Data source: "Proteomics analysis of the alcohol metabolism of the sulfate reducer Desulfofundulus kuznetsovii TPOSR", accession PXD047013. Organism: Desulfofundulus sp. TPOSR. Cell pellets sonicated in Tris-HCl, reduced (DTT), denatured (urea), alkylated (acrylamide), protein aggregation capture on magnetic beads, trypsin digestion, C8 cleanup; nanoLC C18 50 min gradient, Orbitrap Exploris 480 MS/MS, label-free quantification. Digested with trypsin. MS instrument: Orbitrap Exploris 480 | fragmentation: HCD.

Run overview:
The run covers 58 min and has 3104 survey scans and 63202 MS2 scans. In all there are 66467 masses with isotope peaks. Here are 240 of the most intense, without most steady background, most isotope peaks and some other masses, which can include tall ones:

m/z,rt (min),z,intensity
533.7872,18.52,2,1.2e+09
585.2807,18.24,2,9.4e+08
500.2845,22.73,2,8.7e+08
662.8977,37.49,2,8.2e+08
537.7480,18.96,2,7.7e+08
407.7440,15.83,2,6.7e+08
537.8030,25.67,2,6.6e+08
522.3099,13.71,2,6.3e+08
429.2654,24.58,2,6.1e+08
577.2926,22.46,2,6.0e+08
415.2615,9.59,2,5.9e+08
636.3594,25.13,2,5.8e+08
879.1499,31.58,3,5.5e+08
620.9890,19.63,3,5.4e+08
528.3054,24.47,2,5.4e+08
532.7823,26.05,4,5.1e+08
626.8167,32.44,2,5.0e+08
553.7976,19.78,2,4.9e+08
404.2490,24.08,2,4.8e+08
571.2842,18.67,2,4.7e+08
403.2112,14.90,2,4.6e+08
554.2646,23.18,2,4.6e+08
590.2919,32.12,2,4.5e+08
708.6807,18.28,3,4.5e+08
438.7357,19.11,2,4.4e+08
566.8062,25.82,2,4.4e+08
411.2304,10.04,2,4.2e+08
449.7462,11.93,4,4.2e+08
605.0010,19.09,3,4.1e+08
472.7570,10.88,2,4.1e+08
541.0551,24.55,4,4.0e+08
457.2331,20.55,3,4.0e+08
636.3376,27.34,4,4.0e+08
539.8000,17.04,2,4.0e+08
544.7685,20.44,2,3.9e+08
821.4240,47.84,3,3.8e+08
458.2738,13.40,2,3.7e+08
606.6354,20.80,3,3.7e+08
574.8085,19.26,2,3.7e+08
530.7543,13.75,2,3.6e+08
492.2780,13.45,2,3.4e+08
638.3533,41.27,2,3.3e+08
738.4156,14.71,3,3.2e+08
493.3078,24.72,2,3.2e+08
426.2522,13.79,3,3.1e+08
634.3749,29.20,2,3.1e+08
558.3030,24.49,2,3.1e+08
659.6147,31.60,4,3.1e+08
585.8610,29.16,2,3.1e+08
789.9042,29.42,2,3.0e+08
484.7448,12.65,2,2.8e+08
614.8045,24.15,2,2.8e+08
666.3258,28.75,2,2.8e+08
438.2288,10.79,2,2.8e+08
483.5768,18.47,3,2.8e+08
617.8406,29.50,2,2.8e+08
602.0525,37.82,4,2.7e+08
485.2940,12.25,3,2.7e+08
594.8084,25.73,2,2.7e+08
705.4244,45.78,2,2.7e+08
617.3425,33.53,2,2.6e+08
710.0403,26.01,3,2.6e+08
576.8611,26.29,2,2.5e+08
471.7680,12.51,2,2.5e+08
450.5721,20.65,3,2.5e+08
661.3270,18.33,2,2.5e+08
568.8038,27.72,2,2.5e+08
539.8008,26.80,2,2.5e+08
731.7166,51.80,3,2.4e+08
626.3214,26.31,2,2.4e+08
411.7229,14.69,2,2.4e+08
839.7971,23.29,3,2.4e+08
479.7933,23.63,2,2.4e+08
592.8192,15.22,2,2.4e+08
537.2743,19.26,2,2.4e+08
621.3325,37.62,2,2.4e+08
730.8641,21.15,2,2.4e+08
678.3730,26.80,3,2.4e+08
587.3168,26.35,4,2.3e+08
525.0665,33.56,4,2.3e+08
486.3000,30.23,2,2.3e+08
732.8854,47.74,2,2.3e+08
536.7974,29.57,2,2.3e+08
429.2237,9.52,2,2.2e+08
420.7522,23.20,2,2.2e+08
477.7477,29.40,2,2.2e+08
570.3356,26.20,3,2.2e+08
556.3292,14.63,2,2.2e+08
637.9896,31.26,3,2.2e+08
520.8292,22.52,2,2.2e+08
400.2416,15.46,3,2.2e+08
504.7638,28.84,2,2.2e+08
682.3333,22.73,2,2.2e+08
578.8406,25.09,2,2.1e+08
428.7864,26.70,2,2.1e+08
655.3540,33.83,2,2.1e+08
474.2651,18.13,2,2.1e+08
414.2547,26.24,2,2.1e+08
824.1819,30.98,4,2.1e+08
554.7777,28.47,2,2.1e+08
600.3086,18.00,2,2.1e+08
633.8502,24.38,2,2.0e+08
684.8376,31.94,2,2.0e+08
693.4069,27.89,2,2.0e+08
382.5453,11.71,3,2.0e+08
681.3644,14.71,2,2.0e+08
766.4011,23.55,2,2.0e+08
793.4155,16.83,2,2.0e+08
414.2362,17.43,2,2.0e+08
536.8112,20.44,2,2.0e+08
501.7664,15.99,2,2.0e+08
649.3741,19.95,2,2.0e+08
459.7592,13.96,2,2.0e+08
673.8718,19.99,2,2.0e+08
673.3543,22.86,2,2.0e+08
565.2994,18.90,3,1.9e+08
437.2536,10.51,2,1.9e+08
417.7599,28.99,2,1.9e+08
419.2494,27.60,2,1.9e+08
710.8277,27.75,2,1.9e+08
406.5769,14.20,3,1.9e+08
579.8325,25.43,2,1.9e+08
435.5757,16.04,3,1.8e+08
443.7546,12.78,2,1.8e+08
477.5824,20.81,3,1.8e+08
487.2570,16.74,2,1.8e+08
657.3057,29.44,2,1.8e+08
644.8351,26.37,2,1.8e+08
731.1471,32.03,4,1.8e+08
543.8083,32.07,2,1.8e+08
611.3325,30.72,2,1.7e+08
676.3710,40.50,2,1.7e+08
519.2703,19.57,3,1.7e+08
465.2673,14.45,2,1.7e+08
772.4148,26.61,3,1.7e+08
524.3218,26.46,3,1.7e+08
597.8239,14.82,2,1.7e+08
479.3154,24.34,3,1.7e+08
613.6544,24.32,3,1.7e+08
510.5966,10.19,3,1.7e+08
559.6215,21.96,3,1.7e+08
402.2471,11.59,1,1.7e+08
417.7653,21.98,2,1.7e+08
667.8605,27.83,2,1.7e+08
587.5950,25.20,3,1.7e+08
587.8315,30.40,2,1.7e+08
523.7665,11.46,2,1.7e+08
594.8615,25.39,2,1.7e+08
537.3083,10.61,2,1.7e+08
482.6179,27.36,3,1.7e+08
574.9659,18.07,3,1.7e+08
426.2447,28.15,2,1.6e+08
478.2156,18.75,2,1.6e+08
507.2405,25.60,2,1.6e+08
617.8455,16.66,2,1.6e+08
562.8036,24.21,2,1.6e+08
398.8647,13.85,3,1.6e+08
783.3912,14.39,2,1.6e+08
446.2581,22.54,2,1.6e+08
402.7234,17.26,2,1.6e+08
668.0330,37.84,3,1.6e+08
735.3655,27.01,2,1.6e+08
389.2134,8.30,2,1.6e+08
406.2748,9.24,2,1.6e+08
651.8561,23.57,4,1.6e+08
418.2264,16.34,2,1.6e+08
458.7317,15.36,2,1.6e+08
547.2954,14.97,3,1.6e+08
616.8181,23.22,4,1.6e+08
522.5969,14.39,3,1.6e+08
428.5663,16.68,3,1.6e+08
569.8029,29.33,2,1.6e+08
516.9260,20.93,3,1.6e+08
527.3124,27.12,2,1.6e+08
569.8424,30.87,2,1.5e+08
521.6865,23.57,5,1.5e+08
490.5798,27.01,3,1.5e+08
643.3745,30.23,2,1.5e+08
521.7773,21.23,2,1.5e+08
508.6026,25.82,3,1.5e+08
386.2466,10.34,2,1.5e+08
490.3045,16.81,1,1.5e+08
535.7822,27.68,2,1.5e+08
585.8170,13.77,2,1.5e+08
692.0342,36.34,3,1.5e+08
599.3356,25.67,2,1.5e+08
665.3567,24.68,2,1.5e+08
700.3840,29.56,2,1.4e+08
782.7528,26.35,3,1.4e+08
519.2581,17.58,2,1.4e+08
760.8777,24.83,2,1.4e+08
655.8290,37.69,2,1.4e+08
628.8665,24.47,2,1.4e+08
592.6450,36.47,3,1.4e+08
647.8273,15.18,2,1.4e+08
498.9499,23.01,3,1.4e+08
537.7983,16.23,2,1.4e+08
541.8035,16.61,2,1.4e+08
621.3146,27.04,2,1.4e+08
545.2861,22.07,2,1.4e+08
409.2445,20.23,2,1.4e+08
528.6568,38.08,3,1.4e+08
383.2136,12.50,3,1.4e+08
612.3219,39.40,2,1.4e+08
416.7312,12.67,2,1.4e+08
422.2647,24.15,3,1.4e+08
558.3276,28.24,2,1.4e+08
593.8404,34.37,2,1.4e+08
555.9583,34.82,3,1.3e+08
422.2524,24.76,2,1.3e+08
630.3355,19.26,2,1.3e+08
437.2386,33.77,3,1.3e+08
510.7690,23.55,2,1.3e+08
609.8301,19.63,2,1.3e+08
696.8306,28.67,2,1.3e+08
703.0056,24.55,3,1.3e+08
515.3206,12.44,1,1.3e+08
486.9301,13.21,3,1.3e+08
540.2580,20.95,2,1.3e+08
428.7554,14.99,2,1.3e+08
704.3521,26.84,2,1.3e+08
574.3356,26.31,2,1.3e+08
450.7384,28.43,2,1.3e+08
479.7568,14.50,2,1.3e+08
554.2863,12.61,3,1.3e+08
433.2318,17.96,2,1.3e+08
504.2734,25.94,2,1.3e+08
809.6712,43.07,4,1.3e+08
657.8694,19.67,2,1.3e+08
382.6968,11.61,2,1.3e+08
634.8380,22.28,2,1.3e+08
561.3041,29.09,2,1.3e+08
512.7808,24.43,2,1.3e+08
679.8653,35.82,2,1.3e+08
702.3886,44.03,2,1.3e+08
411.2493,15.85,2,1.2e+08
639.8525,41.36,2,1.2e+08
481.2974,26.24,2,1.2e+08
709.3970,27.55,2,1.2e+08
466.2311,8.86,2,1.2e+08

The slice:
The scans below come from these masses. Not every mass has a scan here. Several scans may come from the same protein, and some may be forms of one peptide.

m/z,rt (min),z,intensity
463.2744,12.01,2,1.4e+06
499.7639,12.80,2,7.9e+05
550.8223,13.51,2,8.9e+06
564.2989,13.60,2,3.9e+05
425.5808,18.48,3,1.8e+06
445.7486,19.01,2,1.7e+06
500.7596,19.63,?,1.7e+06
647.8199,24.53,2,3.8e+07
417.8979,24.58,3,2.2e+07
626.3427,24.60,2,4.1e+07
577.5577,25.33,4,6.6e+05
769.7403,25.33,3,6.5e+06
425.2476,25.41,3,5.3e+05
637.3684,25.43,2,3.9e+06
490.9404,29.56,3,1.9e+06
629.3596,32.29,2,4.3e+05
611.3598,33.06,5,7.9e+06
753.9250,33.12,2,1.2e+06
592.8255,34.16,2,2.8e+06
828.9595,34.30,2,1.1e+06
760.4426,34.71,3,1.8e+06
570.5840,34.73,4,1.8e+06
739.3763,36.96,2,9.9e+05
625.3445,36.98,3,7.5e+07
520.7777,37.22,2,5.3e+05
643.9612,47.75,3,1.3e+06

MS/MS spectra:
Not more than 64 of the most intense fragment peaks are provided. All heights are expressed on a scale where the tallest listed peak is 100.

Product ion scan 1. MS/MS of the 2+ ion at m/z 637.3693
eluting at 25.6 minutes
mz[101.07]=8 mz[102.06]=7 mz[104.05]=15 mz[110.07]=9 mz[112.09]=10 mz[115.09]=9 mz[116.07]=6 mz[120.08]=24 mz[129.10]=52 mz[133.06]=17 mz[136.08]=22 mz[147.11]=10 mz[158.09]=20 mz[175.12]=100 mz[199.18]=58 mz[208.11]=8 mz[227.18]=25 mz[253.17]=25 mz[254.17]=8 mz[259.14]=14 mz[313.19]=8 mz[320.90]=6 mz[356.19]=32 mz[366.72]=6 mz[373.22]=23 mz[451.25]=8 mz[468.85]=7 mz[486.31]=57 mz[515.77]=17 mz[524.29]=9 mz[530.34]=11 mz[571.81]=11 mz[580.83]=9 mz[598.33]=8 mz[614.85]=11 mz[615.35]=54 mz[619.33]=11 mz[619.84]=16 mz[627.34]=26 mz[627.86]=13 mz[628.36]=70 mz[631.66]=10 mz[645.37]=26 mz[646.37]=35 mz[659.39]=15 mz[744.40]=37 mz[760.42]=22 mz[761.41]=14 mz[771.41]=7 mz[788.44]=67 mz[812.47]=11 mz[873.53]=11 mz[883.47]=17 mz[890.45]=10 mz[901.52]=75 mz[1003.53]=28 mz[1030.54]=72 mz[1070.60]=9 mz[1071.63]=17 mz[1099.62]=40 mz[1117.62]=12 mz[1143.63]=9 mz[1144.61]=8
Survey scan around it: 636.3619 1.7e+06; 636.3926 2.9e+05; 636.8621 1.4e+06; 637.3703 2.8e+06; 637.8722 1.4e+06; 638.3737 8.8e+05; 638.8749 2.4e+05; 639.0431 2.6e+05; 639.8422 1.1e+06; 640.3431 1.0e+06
Sequences that fit:
1. LIFREELPTR [99%]
Protein: Cell division ATP-binding protein FtsE (ftsE, A0A1M6C234, Desulfofundulus thermosubterraneus)
Interpreted peaks:
102.06 imm(E)
112.09 imm(R-NH3)
120.08 imm(F)
158.09 y1-NH3
175.12 y1
199.18 a2
227.18 b2
259.14 y2-NH3
356.19 y3-NH3
373.22 y3
486.31 y4
515.77 y8-NH3^2+
524.29 y8^2+
530.34 b4
580.83 y9^2+
598.33 y5-NH3
615.35 y5
628.36 p-H2O^2+
659.39 b5
744.40 y6
771.41 b6-NH3
788.44 b6
873.53 a7
883.47 y7-NH3
901.52 b7
1030.54 y8-NH3
1071.63 a9
1099.62 b9
1143.63 y9-NH3

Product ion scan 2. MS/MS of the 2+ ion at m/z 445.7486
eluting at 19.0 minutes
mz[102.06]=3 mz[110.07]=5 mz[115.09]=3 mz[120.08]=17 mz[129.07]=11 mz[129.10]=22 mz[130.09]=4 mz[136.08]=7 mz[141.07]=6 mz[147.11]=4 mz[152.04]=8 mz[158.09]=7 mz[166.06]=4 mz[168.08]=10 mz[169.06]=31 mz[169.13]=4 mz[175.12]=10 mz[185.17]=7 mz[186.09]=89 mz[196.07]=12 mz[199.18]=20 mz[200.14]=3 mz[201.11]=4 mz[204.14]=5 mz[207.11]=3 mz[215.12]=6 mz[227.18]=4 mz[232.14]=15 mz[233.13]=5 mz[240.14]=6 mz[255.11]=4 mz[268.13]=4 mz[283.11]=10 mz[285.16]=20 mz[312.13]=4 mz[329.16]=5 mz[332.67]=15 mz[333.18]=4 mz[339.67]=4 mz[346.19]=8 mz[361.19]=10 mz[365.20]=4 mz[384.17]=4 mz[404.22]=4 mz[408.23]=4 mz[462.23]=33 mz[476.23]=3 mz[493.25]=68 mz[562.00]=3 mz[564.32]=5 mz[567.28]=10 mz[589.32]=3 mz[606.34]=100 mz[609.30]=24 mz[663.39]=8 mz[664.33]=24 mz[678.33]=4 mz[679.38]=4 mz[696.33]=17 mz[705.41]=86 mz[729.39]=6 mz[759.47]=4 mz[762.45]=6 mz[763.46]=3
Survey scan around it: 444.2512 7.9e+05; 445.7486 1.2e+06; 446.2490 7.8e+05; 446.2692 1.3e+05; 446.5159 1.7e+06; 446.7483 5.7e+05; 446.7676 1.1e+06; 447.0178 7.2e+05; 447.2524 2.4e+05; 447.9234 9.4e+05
Sequences that fit:
1. GQVLFNGR [99%]
Protein: Cell division ATP-binding protein FtsE (ftsE, A0A1M6C234, Desulfofundulus thermosubterraneus)
Interpreted peaks:
120.08 imm(F)
158.09 a2
168.08 b2-H2O
169.06 b2-NH3
175.12 y1
186.09 b2
215.12 y2-NH3
232.14 y2
268.13 b3-NH3
285.16 b3
329.16 y3-NH3
346.19 y3
476.23 y4-NH3
493.25 y4
606.34 y5
705.41 y6

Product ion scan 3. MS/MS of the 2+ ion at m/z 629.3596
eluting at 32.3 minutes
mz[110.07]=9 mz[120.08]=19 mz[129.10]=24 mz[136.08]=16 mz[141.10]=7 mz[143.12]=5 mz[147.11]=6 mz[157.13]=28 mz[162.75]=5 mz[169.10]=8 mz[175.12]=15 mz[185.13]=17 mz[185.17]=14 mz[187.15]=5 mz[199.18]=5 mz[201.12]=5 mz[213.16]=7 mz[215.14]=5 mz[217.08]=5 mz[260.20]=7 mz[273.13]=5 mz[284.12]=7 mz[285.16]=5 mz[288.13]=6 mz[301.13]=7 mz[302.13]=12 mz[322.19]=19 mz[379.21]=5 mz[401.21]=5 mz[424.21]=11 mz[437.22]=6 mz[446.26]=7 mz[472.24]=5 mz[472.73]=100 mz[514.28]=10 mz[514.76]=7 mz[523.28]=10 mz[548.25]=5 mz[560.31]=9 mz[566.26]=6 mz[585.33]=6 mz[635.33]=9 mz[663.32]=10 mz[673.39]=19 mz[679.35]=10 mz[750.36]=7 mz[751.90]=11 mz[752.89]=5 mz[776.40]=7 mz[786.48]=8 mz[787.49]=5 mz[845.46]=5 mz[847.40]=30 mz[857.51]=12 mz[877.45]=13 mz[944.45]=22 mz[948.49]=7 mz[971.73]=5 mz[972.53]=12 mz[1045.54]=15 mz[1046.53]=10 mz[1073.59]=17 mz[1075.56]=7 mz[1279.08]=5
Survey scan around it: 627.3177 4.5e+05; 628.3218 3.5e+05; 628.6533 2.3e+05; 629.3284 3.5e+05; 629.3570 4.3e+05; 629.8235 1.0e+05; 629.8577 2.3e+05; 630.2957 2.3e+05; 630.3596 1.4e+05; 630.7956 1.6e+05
Sequences that fit:
1. ALTDAILNGELK [99%]
Protein: Carbon monoxide dehydrogenase (SAMN02745219_00985, A0A1M6DNM0, Desulfofundulus thermosubterraneus)
Interpreted peaks:
129.10 y1-H2O
147.11 y1
157.13 a2
185.13 b2
260.20 y2
285.16 LNG internal
401.21 b4
446.26 y4
472.24 b5
560.31 y5
585.33 b6
673.39 y6
786.48 y7
857.51 y8
972.53 y9
1073.59 y10

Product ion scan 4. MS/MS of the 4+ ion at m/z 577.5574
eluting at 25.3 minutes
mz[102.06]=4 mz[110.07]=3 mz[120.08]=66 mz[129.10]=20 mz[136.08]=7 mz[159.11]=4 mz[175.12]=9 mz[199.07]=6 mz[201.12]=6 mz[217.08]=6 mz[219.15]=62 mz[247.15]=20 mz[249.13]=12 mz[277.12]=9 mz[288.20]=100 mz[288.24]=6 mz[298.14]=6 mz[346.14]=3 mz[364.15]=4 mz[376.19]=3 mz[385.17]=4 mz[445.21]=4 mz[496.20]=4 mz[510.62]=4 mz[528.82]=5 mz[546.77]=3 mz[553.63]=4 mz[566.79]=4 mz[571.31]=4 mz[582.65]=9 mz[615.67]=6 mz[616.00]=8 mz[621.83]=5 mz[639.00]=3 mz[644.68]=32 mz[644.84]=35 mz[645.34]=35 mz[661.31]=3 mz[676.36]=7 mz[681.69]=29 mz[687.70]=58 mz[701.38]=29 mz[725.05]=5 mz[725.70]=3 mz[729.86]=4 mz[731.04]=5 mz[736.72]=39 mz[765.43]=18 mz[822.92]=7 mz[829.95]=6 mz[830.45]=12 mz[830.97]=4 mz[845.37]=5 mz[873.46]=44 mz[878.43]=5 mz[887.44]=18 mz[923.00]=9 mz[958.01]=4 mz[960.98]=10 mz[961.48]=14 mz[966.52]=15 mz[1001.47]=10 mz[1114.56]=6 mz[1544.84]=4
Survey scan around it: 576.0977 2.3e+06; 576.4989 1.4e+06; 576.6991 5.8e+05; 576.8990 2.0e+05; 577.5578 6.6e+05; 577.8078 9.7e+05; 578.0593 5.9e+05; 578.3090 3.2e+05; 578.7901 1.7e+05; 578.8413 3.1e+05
Sequences that fit:
1. VFESVSEKLGVGRNETTADLR [99%]
Protein: NADH-quinone oxidoreductase subunit E (SAMN02745219_03255, A0A1M6LVU2, Desulfofundulus thermosubterraneus)
Interpreted peaks:
102.06 imm(E)
120.08 imm(F)
175.12 y1
199.07 ES-H2O internal
217.08 ES internal
219.15 a2
247.15 b2
249.13 FE-CO internal
277.12 FE internal
288.20 y2
346.14 FES-H2O internal
364.15 FES internal
376.19 b3
445.21 b4-H2O
510.62 y14^3+
553.63 y15^3+
566.79 y10^2+
582.65 y16^3+
615.67 y17^3+
616.00 y17^3+ iso1
644.68 y18^3+
644.84 y12^2+
645.34 y12^2+ iso1
676.36 y6
687.70 y19^3+
701.38 y13^2+
736.72 y20^3+
765.43 y14^2+
829.95 y15^2+
873.46 y16^2+
923.00 y17^2+
958.01 y18-NH3^2+
966.52 y18^2+
1114.56 y10-H2O

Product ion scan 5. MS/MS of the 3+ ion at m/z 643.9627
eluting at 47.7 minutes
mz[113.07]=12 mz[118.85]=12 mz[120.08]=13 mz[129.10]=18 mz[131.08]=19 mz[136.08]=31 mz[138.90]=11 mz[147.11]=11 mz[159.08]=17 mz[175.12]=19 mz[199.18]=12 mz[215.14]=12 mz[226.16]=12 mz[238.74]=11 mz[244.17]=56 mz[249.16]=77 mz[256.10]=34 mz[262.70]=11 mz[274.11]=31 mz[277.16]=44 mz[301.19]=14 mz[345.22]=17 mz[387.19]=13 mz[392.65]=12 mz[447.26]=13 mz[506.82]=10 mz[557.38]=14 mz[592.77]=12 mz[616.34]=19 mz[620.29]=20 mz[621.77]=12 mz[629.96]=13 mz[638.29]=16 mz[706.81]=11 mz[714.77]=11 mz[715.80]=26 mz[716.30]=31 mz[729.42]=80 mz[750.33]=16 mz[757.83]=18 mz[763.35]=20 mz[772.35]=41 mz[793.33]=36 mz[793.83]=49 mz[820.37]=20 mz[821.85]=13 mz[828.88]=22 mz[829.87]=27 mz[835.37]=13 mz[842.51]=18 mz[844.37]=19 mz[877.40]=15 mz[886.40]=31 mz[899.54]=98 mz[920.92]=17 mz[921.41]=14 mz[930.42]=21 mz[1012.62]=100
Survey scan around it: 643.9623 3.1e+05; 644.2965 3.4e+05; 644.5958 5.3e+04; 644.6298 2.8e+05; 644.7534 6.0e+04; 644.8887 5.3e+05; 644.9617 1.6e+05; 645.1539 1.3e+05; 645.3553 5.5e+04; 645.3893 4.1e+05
Sequences that fit:
1. ASDLLMDMANTLGVDTPK and a calcium ion in place of two protons (+37.947 Da), position not fixed by the fragments [90%]
Protein: Carbon monoxide dehydrogenase (SAMN02745219_00985, A0A1M6DNM0, Desulfofundulus thermosubterraneus)
Interpreted peaks:
129.10 y1-H2O
131.08 a2
147.11 y1
159.08 b2
226.16 y2-H2O
244.17 y2
256.10 b3-H2O
274.11 b3
345.22 y3
387.19 b4
616.34 y6
620.29 y17^3+
638.29 p-NH3^3+
706.81 y13-H2O^2+
715.80 y13^2+
716.30 y13^2+ iso1
729.42 y7
763.35 y14-H2O^2+
772.35 y14^2+
820.37 y15-NH3^2+
828.88 y15^2+
877.40 y16-H2O^2+
886.40 y16^2+
920.92 y17-H2O^2+
921.41 y17-NH3^2+

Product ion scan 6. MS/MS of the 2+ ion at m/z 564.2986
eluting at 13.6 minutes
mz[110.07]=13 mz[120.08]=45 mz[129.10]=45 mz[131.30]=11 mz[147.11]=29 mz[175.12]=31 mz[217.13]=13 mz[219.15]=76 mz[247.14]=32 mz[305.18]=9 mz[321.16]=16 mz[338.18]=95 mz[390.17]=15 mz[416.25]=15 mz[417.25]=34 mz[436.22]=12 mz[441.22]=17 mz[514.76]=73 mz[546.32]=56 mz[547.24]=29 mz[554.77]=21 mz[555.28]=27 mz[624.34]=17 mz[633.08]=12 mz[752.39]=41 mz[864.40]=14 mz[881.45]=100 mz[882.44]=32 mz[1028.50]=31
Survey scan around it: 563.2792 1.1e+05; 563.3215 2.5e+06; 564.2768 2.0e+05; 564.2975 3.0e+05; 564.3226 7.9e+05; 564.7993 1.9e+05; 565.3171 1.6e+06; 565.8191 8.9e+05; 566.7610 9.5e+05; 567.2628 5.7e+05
Sequences that fit:
1. VFEQYRGTK [99%]
Protein: NADH-quinone oxidoreductase subunit E (SAMN02745219_03255, A0A1M6LVU2, Desulfofundulus thermosubterraneus)
Interpreted peaks:
120.08 imm(F)
129.10 y1-H2O
147.11 y1
219.15 a2
247.14 b2
305.18 y3
441.22 y7^2+
514.76 y8^2+
555.28 p-H2O^2+
624.34 y5
752.39 y6
864.40 y7-NH3
881.45 y7
1028.50 y8

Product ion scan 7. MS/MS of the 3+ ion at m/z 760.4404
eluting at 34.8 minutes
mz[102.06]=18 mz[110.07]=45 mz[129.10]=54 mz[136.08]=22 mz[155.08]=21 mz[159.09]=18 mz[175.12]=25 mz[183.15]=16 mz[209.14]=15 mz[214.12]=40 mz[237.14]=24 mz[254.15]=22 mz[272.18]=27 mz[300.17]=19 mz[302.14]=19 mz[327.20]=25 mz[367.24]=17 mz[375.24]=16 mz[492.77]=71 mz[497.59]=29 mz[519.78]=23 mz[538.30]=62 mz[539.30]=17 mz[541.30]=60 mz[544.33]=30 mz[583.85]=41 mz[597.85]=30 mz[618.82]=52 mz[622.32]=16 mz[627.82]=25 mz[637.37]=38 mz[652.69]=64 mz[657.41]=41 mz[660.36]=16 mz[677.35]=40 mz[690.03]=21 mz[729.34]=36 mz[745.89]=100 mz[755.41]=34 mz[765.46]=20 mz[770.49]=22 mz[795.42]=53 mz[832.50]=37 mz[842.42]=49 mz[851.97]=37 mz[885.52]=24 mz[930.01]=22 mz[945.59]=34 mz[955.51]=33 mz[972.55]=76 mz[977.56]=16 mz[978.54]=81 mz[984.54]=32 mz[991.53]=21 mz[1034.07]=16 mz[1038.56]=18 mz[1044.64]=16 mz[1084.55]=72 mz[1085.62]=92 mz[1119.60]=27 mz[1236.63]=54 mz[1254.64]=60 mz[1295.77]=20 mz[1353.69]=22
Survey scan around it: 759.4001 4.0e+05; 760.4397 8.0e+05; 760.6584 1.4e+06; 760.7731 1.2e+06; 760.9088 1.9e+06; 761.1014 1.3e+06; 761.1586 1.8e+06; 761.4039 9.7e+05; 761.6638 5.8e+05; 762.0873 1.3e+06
Sequences that fit:
1. VNIVLHGHNPILSDIIVQAAR [99%]
Protein: Carbon monoxide dehydrogenase (SAMN02745219_00985, A0A1M6DNM0, Desulfofundulus thermosubterraneus)
Interpreted peaks:
110.07 imm(H)
175.12 y1
214.12 b2
300.17 y3-NH3
327.20 b3
492.77 b9^2+
541.30 b10^2+
544.33 y5
597.85 b11^2+
657.41 y6
755.41 b14^2+
770.49 y7
885.52 y8
955.51 y9-NH3
972.55 y9
984.54 b9
1085.62 y10
1295.77 y12
Likely also present: KLINSLYIVPEELEQHNLK [z=3] - b7 832.50, b8 945.59, b9 1044.64, y10 1236.63

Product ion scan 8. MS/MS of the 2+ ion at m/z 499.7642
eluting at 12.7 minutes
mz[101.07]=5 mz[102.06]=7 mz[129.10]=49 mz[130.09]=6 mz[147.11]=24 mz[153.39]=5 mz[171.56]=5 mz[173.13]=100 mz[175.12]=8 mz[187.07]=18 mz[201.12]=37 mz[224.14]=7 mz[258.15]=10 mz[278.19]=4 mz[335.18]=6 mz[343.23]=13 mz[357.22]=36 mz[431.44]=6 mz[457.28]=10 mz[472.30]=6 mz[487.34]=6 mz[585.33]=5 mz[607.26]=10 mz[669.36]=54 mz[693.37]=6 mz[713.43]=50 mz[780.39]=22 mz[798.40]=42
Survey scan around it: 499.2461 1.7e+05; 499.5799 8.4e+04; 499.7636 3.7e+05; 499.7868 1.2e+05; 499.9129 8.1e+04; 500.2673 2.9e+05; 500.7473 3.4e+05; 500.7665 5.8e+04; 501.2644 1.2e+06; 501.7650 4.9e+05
Sequences that fit:
1. TVEPDNPVK [99%]
Protein: Carbon monoxide dehydrogenase (SAMN02745219_00985, A0A1M6DNM0, Desulfofundulus thermosubterraneus)
Interpreted peaks:
102.06 imm(E)
129.10 y1-H2O
130.09 y1-NH3
147.11 y1
173.13 a2
201.12 b2
335.18 y6^2+
343.23 y3
457.28 y4
669.36 y6
780.39 y7-H2O
798.40 y7

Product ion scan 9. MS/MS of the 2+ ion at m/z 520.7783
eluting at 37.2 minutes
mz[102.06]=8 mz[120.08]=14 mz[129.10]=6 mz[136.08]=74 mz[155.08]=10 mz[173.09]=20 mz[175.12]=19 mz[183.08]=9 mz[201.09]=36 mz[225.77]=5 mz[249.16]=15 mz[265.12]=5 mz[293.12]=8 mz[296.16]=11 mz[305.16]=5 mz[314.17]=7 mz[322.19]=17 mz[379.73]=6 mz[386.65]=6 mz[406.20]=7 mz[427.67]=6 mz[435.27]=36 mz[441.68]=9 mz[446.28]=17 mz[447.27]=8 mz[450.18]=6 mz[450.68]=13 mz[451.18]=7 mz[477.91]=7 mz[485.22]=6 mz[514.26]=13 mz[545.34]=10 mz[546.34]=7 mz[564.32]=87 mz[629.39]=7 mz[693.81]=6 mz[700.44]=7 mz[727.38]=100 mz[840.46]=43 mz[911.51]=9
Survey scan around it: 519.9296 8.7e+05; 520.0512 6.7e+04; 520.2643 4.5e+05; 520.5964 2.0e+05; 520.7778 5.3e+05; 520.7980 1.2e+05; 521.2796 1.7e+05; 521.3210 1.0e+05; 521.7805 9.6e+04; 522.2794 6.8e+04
Sequences that fit:
1. EALYELFR [99%]
Protein: Carbon monoxide dehydrogenase (SAMN02745219_00985, A0A1M6DNM0, Desulfofundulus thermosubterraneus)
Interpreted peaks:
102.06 a1
120.08 imm(F)
136.08 imm(Y)
173.09 a2
175.12 y1
183.08 b2-H2O
201.09 b2
296.16 b3-H2O
305.16 y2-NH3
314.17 b3
322.19 y2
435.27 y3
564.32 y4
727.38 y5
840.46 y6
911.51 y7

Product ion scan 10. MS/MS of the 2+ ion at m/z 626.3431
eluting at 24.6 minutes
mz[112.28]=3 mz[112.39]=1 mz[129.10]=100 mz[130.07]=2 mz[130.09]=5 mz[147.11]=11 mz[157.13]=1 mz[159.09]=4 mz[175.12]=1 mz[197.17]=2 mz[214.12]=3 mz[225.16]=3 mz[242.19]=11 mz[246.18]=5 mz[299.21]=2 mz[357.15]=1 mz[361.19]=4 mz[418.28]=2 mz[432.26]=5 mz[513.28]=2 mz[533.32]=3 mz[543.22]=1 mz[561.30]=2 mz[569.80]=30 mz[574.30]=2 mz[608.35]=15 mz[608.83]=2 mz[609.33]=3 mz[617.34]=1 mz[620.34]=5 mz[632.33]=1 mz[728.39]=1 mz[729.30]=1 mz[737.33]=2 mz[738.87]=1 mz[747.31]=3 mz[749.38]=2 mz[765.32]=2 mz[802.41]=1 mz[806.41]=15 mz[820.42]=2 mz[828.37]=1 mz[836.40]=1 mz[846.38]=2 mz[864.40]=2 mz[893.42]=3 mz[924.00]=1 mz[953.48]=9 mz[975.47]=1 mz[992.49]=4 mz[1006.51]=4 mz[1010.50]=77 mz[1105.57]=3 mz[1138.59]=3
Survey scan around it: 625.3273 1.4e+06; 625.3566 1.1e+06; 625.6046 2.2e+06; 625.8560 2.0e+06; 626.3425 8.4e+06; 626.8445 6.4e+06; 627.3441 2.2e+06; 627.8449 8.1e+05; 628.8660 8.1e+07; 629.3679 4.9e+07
Sequences that fit:
1. LKGFGESTWVK [99%]
Protein: Carbon monoxide dehydrogenase (SAMN02745219_00985, A0A1M6DNM0, Desulfofundulus thermosubterraneus)
Interpreted peaks:
129.10 y1-H2O
130.09 y1-NH3
147.11 y1
159.09 imm(W)
225.16 b2-NH3
242.19 b2
246.18 y2
299.21 b3
432.26 y3
533.32 y4
569.80 y10^2+
617.34 p-H2O^2+
620.34 y5
749.38 y6
802.41 b8-H2O
806.41 y7
820.42 b8
953.48 y8
992.49 y9-H2O
1006.51 b9
1010.50 y9
1105.57 b10
1138.59 y10

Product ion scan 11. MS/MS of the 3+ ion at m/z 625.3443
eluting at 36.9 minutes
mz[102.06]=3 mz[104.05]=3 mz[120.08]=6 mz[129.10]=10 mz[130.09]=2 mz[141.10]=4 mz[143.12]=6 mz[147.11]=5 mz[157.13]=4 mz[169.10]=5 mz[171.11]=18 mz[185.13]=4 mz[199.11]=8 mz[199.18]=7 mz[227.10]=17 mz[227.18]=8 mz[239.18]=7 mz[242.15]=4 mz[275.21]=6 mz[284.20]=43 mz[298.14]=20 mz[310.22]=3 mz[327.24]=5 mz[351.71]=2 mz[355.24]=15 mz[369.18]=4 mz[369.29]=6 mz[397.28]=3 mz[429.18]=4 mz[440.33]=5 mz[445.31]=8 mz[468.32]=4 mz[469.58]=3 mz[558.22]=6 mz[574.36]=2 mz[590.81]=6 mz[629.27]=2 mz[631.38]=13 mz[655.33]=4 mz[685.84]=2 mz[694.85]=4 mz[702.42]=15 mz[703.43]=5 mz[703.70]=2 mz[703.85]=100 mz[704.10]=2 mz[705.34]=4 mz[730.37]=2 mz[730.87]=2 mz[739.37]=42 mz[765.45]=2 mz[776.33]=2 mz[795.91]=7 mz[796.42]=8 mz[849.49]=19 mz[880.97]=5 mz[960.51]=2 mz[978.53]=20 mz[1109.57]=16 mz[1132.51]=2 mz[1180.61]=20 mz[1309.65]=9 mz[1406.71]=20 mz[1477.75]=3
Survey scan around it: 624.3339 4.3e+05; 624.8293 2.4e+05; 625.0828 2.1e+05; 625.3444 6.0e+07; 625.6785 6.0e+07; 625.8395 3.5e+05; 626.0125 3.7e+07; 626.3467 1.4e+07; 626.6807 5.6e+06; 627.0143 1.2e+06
Sequences that fit:
1. LGLLAPEAMEFAGEGLKK [99%]
Protein: Carbon monoxide dehydrogenase (SAMN02745219_00985, A0A1M6DNM0, Desulfofundulus thermosubterraneus)
Interpreted peaks:
102.06 imm(E)
104.05 imm(M)
120.08 imm(F)
129.10 y1-H2O
130.09 y1-NH3
141.10 AP-CO internal
143.12 a2
147.11 y1
157.13 LA-CO internal
169.10 AP internal
171.11 b2
185.13 LA internal
199.11 PE-CO internal
199.18 LL-CO internal
227.10 PE internal
227.18 LL internal
275.21 y2
284.20 b3
298.14 APE internal
351.71 y7^2+
355.24 GLLA internal
369.18 APEA internal
369.29 a4
397.28 b4
429.18 PEAM internal
440.33 a5
445.31 y4
468.32 b5
558.22 PEAME internal
574.36 y5
590.81 y11^2+
631.38 y6
655.33 y12^2+
694.85 y13-H2O^2+
702.42 y7
703.85 y13^2+
730.37 y14-H2O^2+
730.87 y14-NH3^2+
739.37 y14^2+
765.45 b8
795.91 y15^2+
796.42 y15^2+ iso1
849.49 y8
880.97 y17^2+
960.51 y9-H2O
978.53 y9
1109.57 y10
1180.61 y11
1309.65 y12
1406.71 y13
1477.75 y14

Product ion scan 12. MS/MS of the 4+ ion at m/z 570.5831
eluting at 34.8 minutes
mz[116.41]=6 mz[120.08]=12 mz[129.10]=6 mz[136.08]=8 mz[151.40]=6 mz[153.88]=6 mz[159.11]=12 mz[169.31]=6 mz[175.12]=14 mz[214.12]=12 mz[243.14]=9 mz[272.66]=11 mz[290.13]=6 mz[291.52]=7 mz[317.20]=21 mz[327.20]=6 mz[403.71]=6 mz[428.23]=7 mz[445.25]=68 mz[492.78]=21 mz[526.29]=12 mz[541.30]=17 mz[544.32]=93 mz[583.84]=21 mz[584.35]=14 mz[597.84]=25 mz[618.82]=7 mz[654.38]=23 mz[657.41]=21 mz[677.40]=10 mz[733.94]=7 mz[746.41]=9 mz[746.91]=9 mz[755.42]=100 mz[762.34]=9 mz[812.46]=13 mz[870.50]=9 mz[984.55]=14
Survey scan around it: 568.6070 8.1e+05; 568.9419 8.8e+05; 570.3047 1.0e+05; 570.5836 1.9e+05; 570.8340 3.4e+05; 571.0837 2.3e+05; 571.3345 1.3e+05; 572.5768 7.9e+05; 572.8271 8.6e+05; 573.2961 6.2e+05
Same neutral mass as scan 7, at another charge and at about the same time. Shared peaks include scan 7's b9, b9^2+, b10^2+, b11^2+, b14^2+, y1, y5 and y6.
Sequences that fit:
1. VNIVLHGHNPILSDIIVQAAR [99%]
Protein: Carbon monoxide dehydrogenase (SAMN02745219_00985, A0A1M6DNM0, Desulfofundulus thermosubterraneus)
Interpreted peaks:
175.12 y1
214.12 b2
272.66 y5^2+
317.20 y3
327.20 b3
428.23 y4-NH3
445.25 y4
492.78 b9^2+
526.29 PILSD internal
541.30 b10^2+
544.32 y5
597.84 b11^2+
654.38 b12^2+
657.41 y6
746.41 b14-H2O^2+
746.91 b14-NH3^2+
755.42 b14^2+
870.50 b8
984.55 b9

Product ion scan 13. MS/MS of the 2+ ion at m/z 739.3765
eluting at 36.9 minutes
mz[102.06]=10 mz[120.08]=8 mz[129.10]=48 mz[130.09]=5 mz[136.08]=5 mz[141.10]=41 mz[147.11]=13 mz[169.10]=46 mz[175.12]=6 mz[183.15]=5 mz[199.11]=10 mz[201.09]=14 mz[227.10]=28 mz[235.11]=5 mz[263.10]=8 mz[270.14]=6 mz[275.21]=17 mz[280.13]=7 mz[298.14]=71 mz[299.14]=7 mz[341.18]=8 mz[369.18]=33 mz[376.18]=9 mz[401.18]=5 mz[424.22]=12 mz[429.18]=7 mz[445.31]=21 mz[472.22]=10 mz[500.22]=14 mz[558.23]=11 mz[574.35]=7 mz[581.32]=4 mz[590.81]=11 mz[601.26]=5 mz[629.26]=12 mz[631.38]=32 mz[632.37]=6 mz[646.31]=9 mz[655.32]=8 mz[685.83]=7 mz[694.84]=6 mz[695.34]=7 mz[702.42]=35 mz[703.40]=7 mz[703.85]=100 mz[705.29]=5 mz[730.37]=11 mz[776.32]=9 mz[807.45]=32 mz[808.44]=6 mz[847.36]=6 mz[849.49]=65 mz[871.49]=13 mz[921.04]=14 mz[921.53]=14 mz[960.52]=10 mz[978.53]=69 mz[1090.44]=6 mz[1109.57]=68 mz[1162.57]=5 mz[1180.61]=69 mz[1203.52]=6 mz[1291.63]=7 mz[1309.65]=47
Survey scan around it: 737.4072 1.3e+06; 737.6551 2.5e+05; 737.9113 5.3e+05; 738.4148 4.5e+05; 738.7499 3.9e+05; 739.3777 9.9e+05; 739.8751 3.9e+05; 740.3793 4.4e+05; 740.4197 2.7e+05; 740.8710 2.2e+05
Compared with scan 11, the neutral mass is about 396.27 Da lighter. The two peak together, so the shorter may have broken off the longer in the ion source. Recurring here: scan 11's y8, y9, y10, y11, y11^2+, y12, y12^2+ and y13^2+. Shifted by that mass: scan 11's b8 to 369.18 (b4 here).
Sequences that fit:
1. APEAMEFAGEGLKK [99%]
Protein: Carbon monoxide dehydrogenase (SAMN02745219_00985, A0A1M6DNM0, Desulfofundulus thermosubterraneus)
Interpreted peaks:
102.06 imm(E)
120.08 imm(F)
129.10 y1-H2O
130.09 y1-NH3
141.10 a2
147.11 y1
169.10 b2
199.11 PE-CO internal
201.09 EA internal
227.10 PE internal
270.14 a3
275.21 y2
280.13 b3-H2O
298.14 b3
341.18 a4
369.18 b4
429.18 PEAM internal
445.31 y4
472.22 a5
500.22 b5
558.23 PEAME internal
590.81 y11^2+
629.26 b6
631.38 y6
655.32 y12^2+
694.84 y13-H2O^2+
695.34 y13-NH3^2+
702.42 y7
703.85 y13^2+
730.37 p-H2O^2+
776.32 b7
847.36 b8
849.49 y8
960.52 y9-H2O
978.53 y9
1090.44 b11
1109.57 y10
1180.61 y11
1203.52 b12
1291.63 y12-H2O
1309.65 y12

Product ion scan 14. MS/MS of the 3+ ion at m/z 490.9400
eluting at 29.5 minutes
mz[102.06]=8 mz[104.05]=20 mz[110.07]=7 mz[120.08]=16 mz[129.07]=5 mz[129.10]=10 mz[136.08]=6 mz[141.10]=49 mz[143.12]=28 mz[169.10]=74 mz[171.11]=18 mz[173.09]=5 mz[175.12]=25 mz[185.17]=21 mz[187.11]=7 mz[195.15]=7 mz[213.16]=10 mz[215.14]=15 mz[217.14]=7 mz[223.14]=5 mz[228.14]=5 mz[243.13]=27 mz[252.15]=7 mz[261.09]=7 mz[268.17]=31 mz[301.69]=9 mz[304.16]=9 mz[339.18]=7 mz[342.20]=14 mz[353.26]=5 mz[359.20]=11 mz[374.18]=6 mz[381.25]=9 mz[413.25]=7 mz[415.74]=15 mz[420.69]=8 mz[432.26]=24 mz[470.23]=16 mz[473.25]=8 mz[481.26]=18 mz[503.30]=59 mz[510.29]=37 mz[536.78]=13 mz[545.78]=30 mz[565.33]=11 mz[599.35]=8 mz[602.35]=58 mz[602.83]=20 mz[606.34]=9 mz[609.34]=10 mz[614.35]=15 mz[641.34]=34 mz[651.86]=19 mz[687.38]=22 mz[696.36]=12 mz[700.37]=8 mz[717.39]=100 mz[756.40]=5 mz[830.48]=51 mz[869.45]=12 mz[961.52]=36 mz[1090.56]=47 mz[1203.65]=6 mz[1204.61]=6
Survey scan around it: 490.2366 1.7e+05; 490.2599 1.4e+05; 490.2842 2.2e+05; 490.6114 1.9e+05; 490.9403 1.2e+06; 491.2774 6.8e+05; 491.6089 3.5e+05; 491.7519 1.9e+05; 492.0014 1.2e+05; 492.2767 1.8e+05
Sequences that fit:
1. PAVLEMIDVAKER [99%]
Protein: Carbon monoxide dehydrogenase (SAMN02745219_00985, A0A1M6DNM0, Desulfofundulus thermosubterraneus)
Interpreted peaks:
102.06 imm(E)
104.05 imm(M)
141.10 a2
143.12 AV-CO internal
169.10 b2
171.11 AV internal
175.12 y1
185.17 VL-CO internal
213.16 VL internal
215.14 LE-CO internal
243.13 LE internal
252.15 y4^2+
261.09 EM internal
268.17 b3
301.69 y5^2+
304.16 y2
342.20 VLE internal
359.20 y6^2+
374.18 LEM internal
381.25 b4
413.25 AVLE internal
415.74 y7^2+
432.26 y3
481.26 y8^2+
503.30 y4
510.29 b5
536.78 y9-H2O^2+
545.78 y9^2+
641.34 b6
651.86 y11^2+
687.38 y12^2+
700.37 y6-NH3
717.39 y6
830.48 y7
869.45 b8
961.52 y8
1090.56 y9
1203.65 y10

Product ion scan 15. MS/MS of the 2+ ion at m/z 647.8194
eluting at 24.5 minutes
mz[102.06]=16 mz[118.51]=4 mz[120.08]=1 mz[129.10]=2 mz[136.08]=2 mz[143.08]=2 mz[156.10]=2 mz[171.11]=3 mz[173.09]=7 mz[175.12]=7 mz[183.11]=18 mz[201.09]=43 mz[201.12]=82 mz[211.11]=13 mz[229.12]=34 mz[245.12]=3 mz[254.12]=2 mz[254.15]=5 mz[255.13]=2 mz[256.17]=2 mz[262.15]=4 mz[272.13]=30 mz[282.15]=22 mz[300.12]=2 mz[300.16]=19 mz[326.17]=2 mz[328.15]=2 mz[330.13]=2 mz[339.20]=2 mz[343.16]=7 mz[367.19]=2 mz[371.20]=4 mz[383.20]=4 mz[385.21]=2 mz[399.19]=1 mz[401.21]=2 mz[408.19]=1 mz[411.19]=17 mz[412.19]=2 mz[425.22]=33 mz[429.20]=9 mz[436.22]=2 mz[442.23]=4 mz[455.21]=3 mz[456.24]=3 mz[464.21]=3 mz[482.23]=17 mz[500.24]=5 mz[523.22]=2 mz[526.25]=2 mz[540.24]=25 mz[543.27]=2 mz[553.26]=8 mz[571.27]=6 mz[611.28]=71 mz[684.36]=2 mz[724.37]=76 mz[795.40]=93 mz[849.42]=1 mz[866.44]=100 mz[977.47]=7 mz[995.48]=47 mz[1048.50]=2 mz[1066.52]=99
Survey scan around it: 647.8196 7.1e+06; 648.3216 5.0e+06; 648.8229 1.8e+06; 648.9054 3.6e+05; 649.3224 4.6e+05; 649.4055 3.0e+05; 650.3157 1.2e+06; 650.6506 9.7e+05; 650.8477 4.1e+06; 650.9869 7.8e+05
Sequences that fit:
1. EVAEAALADYSR [99%]
Protein: Carbon monoxide dehydrogenase (SAMN02745219_00985, A0A1M6DNM0, Desulfofundulus thermosubterraneus)
Interpreted peaks:
102.06 a1
136.08 imm(Y)
143.08 AA internal
171.11 VA internal
173.09 AE-CO internal
175.12 y1
201.09 AE internal
201.12 a2
211.11 b2-H2O
229.12 b2
245.12 y2-NH3
254.12 AEA-H2O internal
256.17 AAL internal
262.15 y2
272.13 AEA internal
282.15 b3-H2O
300.16 b3
343.16 AEAA internal
371.20 VAEA internal
385.21 EAAL internal
408.19 y3-NH3
411.19 b4-H2O
425.22 y3
429.20 b4
482.23 b5-H2O
500.24 b5
523.22 y4-NH3
540.24 y4
553.26 b6-H2O
571.27 b6
611.28 y5
684.36 b7
724.37 y6
795.40 y7
866.44 y8
977.47 y9-H2O
995.48 y9
1048.50 y10-H2O
1066.52 y10

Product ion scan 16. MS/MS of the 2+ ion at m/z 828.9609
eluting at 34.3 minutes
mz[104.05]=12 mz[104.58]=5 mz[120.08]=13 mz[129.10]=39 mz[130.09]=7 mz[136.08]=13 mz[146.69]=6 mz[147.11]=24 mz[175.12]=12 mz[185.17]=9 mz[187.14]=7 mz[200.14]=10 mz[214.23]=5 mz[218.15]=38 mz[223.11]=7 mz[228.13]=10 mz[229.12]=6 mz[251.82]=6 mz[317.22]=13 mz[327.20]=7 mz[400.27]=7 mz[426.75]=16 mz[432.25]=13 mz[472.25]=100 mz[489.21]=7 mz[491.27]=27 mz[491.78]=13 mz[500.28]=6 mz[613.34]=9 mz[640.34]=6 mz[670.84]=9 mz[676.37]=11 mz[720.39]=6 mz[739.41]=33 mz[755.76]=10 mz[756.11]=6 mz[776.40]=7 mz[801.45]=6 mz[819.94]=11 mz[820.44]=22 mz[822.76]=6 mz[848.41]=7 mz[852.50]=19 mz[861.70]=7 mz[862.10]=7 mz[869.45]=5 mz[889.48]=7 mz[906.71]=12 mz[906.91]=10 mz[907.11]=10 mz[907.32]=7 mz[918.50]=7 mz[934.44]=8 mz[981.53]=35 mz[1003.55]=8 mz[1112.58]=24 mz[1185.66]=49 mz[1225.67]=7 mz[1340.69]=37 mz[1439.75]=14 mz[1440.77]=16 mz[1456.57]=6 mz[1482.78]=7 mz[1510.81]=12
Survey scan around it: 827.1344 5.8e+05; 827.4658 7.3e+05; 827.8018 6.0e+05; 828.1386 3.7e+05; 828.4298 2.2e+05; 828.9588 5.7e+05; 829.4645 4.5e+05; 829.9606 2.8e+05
Sequences that fit:
1. RSIDPAVLEMIDVAK [99%]
Protein: Carbon monoxide dehydrogenase (SAMN02745219_00985, A0A1M6DNM0, Desulfofundulus thermosubterraneus)
Interpreted peaks:
104.05 imm(M)
129.10 y1-H2O
130.09 y1-NH3
147.11 y1
200.14 y2-H2O
218.15 y2
229.12 ID internal
317.22 y3
426.75 b8^2+
432.25 y4
472.25 b4
489.21 EMID internal
491.27 b9^2+
500.28 y9-H2O^2+
613.34 b11^2+
640.34 b6
670.84 b12^2+
676.37 y6
720.39 b13^2+
739.41 b7
819.94 p-H2O^2+
820.44 p-NH3^2+
852.50 b8
918.50 y8
981.53 b9
1112.58 b10
1185.66 y11
1225.67 b11
1340.69 b12
1439.75 b13
1482.78 y14-H2O
1510.81 b14

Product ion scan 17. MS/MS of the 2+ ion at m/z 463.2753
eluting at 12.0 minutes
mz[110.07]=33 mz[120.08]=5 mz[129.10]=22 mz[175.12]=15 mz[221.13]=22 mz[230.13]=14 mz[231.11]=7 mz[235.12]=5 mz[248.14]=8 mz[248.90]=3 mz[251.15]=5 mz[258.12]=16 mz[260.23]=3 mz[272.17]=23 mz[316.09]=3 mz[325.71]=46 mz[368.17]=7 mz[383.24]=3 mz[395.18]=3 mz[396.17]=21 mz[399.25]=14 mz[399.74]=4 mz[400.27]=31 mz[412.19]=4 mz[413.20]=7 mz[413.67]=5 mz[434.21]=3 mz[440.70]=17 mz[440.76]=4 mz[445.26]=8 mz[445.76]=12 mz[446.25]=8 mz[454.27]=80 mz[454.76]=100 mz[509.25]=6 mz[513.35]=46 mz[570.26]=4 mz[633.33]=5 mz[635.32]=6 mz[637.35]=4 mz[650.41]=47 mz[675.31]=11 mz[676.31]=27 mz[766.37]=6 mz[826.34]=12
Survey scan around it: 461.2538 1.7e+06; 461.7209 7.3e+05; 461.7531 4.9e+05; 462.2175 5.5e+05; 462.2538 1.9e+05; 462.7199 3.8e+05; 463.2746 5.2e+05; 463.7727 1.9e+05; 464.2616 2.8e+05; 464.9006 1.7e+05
Sequences that fit:
1. QFHLKPR [99%]
Protein: NADH-quinone oxidoreductase subunit E (SAMN02745219_03255, A0A1M6LVU2, Desulfofundulus thermosubterraneus)
Interpreted peaks:
110.07 imm(H)
120.08 imm(F)
175.12 y1
248.14 a2
251.15 HL internal
258.12 b2-H2O
272.17 y2
325.71 y5^2+
383.24 y3-NH3
395.18 b3-H2O
396.17 b3-NH3
399.25 y6^2+
400.27 y3
413.20 b3
454.27 p-H2O^2+
454.76 p-NH3^2+
509.25 b4-NH3
513.35 y4
637.35 b5-NH3
650.41 y5

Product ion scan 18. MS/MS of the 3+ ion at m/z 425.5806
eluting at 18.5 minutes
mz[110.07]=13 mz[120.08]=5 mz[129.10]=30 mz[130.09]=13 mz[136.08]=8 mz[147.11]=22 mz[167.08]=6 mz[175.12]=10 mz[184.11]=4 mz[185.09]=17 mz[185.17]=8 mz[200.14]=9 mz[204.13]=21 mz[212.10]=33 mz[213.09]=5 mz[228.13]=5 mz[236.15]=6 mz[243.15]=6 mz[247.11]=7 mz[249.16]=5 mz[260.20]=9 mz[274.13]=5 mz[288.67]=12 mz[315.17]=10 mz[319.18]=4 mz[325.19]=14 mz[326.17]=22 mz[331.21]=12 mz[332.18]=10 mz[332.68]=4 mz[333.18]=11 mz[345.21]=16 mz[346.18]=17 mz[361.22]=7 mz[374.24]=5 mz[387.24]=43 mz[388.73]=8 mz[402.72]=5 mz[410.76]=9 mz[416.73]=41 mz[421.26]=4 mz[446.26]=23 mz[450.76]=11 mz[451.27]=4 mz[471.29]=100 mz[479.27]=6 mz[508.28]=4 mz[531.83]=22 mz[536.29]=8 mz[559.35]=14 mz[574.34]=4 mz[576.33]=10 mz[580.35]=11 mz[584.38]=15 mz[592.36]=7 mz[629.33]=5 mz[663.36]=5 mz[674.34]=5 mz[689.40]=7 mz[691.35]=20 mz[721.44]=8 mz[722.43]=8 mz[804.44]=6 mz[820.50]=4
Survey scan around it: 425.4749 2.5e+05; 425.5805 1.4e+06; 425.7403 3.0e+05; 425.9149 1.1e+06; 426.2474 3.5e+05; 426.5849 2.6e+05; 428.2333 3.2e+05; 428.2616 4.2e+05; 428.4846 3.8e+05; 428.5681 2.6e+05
Sequences that fit:
1. DPNKVHIPNIK [99%]
Protein: Carbon monoxide dehydrogenase (SAMN02745219_00985, A0A1M6DNM0, Desulfofundulus thermosubterraneus)
Interpreted peaks:
110.07 imm(H)
129.10 y1-H2O
130.09 y1-NH3
147.11 y1
184.11 PN-CO internal
185.09 a2
200.14 NI-CO internal
212.10 PN internal
213.09 b2
228.13 NI internal
236.15 y4^2+
243.15 NK internal
260.20 y2
325.19 IPN internal
346.18 b6^2+
361.22 y6^2+
374.24 y3
387.24 y10^3+
402.72 b7^2+
410.76 y7^2+
471.29 y4
508.28 b9^2+
531.83 y9^2+
536.29 b5-H2O
576.33 PNKVH internal
580.35 y10^2+
584.38 y5
663.36 a6
674.34 b6-NH3
691.35 b6
721.44 y6
804.44 b7
820.50 y7

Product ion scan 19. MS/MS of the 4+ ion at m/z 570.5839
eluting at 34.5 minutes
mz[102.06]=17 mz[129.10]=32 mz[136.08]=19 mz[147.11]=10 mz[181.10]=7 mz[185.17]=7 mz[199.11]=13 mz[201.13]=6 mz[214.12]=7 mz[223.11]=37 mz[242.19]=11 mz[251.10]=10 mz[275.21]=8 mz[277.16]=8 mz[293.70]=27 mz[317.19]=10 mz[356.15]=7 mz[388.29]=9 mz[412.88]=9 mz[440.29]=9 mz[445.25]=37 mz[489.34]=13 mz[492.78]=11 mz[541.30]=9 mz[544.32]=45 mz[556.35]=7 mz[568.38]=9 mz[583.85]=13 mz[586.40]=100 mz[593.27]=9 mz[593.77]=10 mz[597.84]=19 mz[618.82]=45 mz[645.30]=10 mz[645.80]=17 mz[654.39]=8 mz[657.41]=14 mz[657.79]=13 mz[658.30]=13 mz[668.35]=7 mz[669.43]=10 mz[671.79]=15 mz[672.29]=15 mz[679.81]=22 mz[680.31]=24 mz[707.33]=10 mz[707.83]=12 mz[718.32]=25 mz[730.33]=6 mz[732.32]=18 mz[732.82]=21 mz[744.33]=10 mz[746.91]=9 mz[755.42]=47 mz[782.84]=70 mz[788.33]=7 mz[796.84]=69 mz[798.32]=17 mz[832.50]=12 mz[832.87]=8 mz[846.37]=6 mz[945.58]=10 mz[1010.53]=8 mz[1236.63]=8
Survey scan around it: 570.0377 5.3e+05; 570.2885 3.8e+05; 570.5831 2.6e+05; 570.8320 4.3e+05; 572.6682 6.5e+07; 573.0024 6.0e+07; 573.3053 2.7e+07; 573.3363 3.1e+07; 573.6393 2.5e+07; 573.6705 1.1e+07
The same precursor as scan 12 and at about the same time. Recurring here: scan 12's b10^2+, b11^2+, b12^2+, b14^2+, y3, y4, y5 and y6.
Sequences that fit:
1. VNIVLHGHNPILSDIIVQAAR [99%]
Protein: Carbon monoxide dehydrogenase (SAMN02745219_00985, A0A1M6DNM0, Desulfofundulus thermosubterraneus)
Interpreted peaks:
214.12 b2
317.19 y3
445.25 y4
492.78 b9^2+
541.30 b10^2+
544.32 y5
597.84 b11^2+
654.39 b12^2+
657.41 y6
746.91 b14-NH3^2+
755.42 b14^2+
Likely also present: KLINSLYIVPEELEQHNLK [z=4] - y1 147.11, b2 242.19, b5 556.35, b6 669.43, b7 832.50, b8 945.58, y8 1010.53, y10 1236.63

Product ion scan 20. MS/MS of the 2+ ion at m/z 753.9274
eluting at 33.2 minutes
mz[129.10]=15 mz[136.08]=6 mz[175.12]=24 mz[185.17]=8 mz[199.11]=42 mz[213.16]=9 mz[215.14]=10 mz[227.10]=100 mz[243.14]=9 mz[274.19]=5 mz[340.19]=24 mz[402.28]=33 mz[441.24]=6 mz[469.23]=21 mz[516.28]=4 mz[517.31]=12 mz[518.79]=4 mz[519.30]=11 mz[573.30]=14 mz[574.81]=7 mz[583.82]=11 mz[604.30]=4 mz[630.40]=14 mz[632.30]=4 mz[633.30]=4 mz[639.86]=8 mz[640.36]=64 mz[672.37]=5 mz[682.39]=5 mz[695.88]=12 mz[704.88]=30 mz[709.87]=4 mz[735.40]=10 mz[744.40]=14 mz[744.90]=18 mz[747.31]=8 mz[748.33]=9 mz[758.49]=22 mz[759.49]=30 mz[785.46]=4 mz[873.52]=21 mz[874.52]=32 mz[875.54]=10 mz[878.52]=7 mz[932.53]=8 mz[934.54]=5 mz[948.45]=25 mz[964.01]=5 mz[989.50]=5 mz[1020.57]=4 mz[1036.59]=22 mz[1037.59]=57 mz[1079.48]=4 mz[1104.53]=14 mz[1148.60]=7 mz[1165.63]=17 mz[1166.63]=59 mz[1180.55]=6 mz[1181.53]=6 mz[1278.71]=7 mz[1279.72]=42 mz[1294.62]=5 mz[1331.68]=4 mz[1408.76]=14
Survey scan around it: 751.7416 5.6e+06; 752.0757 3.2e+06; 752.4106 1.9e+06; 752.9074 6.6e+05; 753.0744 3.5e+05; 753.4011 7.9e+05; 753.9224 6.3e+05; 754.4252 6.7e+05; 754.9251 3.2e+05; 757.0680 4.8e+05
Sequences that fit:
1. KGEFLFLVGPSGAGK [90%]
Protein: Cell division ATP-binding protein FtsE (ftsE, A0A1M6C234, Desulfofundulus thermosubterraneus)
Interpreted peaks:
129.10 y1-H2O
516.28 y6
573.30 y7
672.37 y8
744.90 p-H2O^2+
785.46 y9
932.53 y10
934.54 b8

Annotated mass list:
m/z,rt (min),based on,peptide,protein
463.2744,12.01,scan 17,QFHLKPR,NADH-quinone oxidoreductase subunit E (A0A1M6LVU2)
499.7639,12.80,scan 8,TVEPDNPVK,Carbon monoxide dehydrogenase (A0A1M6DNM0)
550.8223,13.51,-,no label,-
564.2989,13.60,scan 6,VFEQYRGTK,NADH-quinone oxidoreductase subunit E (A0A1M6LVU2)
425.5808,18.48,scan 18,DPNKVHIPNIK,Carbon monoxide dehydrogenase (A0A1M6DNM0)
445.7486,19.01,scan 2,GQVLFNGR,ftsE
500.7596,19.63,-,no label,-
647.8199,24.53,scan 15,EVAEAALADYSR,Carbon monoxide dehydrogenase (A0A1M6DNM0)
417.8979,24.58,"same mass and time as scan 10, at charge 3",LKGFGESTWVK,Carbon monoxide dehydrogenase (A0A1M6DNM0)
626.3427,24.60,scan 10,LKGFGESTWVK,Carbon monoxide dehydrogenase (A0A1M6DNM0)
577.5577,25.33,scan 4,VFESVSEKLGVGRNETTADLR,NADH-quinone oxidoreductase subunit E (A0A1M6LVU2)
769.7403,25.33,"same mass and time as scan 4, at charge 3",VFESVSEKLGVGRNETTADLR,NADH-quinone oxidoreductase subunit E (A0A1M6LVU2)
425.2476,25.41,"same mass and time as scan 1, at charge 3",LIFREELPTR,ftsE
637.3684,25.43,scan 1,LIFREELPTR,ftsE
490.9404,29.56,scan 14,PAVLEMIDVAKER,Carbon monoxide dehydrogenase (A0A1M6DNM0)
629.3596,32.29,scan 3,ALTDAILNGELK,Carbon monoxide dehydrogenase (A0A1M6DNM0)
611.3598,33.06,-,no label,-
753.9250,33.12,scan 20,KGEFLFLVGPSGAGK,ftsE
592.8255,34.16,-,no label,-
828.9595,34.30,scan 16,RSIDPAVLEMIDVAK,Carbon monoxide dehydrogenase (A0A1M6DNM0)
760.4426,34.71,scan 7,VNIVLHGHNPILSDIIVQAAR,Carbon monoxide dehydrogenase (A0A1M6DNM0)
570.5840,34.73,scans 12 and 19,VNIVLHGHNPILSDIIVQAAR,Carbon monoxide dehydrogenase (A0A1M6DNM0)
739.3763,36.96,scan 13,APEAMEFAGEGLKK,Carbon monoxide dehydrogenase (A0A1M6DNM0)
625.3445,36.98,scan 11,LGLLAPEAMEFAGEGLKK,Carbon monoxide dehydrogenase (A0A1M6DNM0)
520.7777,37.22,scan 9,EALYELFR,Carbon monoxide dehydrogenase (A0A1M6DNM0)
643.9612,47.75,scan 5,ASDLLMDMANTLGVDTPK with a calcium ion in place of two protons (+37.947 Da); the site is not settled,Carbon monoxide dehydrogenase (A0A1M6DNM0)

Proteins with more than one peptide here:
- Scans 1, 2 and 20: 3 peptides of Cell division ATP-binding protein FtsE (ftsE, A0A1M6C234, Desulfofundulus thermosubterraneus). These scans cover residues 27-41 and 47-64 of its 228 residues.
- Scans 3, 5, 7, 8, 9, 10, 11, 12, 13, 14, 15, 16, 18 and 19: 12 peptides of Carbon monoxide dehydrogenase (SAMN02745219_00985, A0A1M6DNM0, Desulfofundulus thermosubterraneus). These scans cover residues 27-43, 165-187, 276-296, 412-422, 432-460, 506-523 and 553-570 of its 671 residues.
- Scans 4, 6 and 17: 3 peptides of NADH-quinone oxidoreductase subunit E (SAMN02745219_03255, A0A1M6LVU2, Desulfofundulus thermosubterraneus). These scans cover residues 20-28, 73-79 and 100-120 of its 161 residues.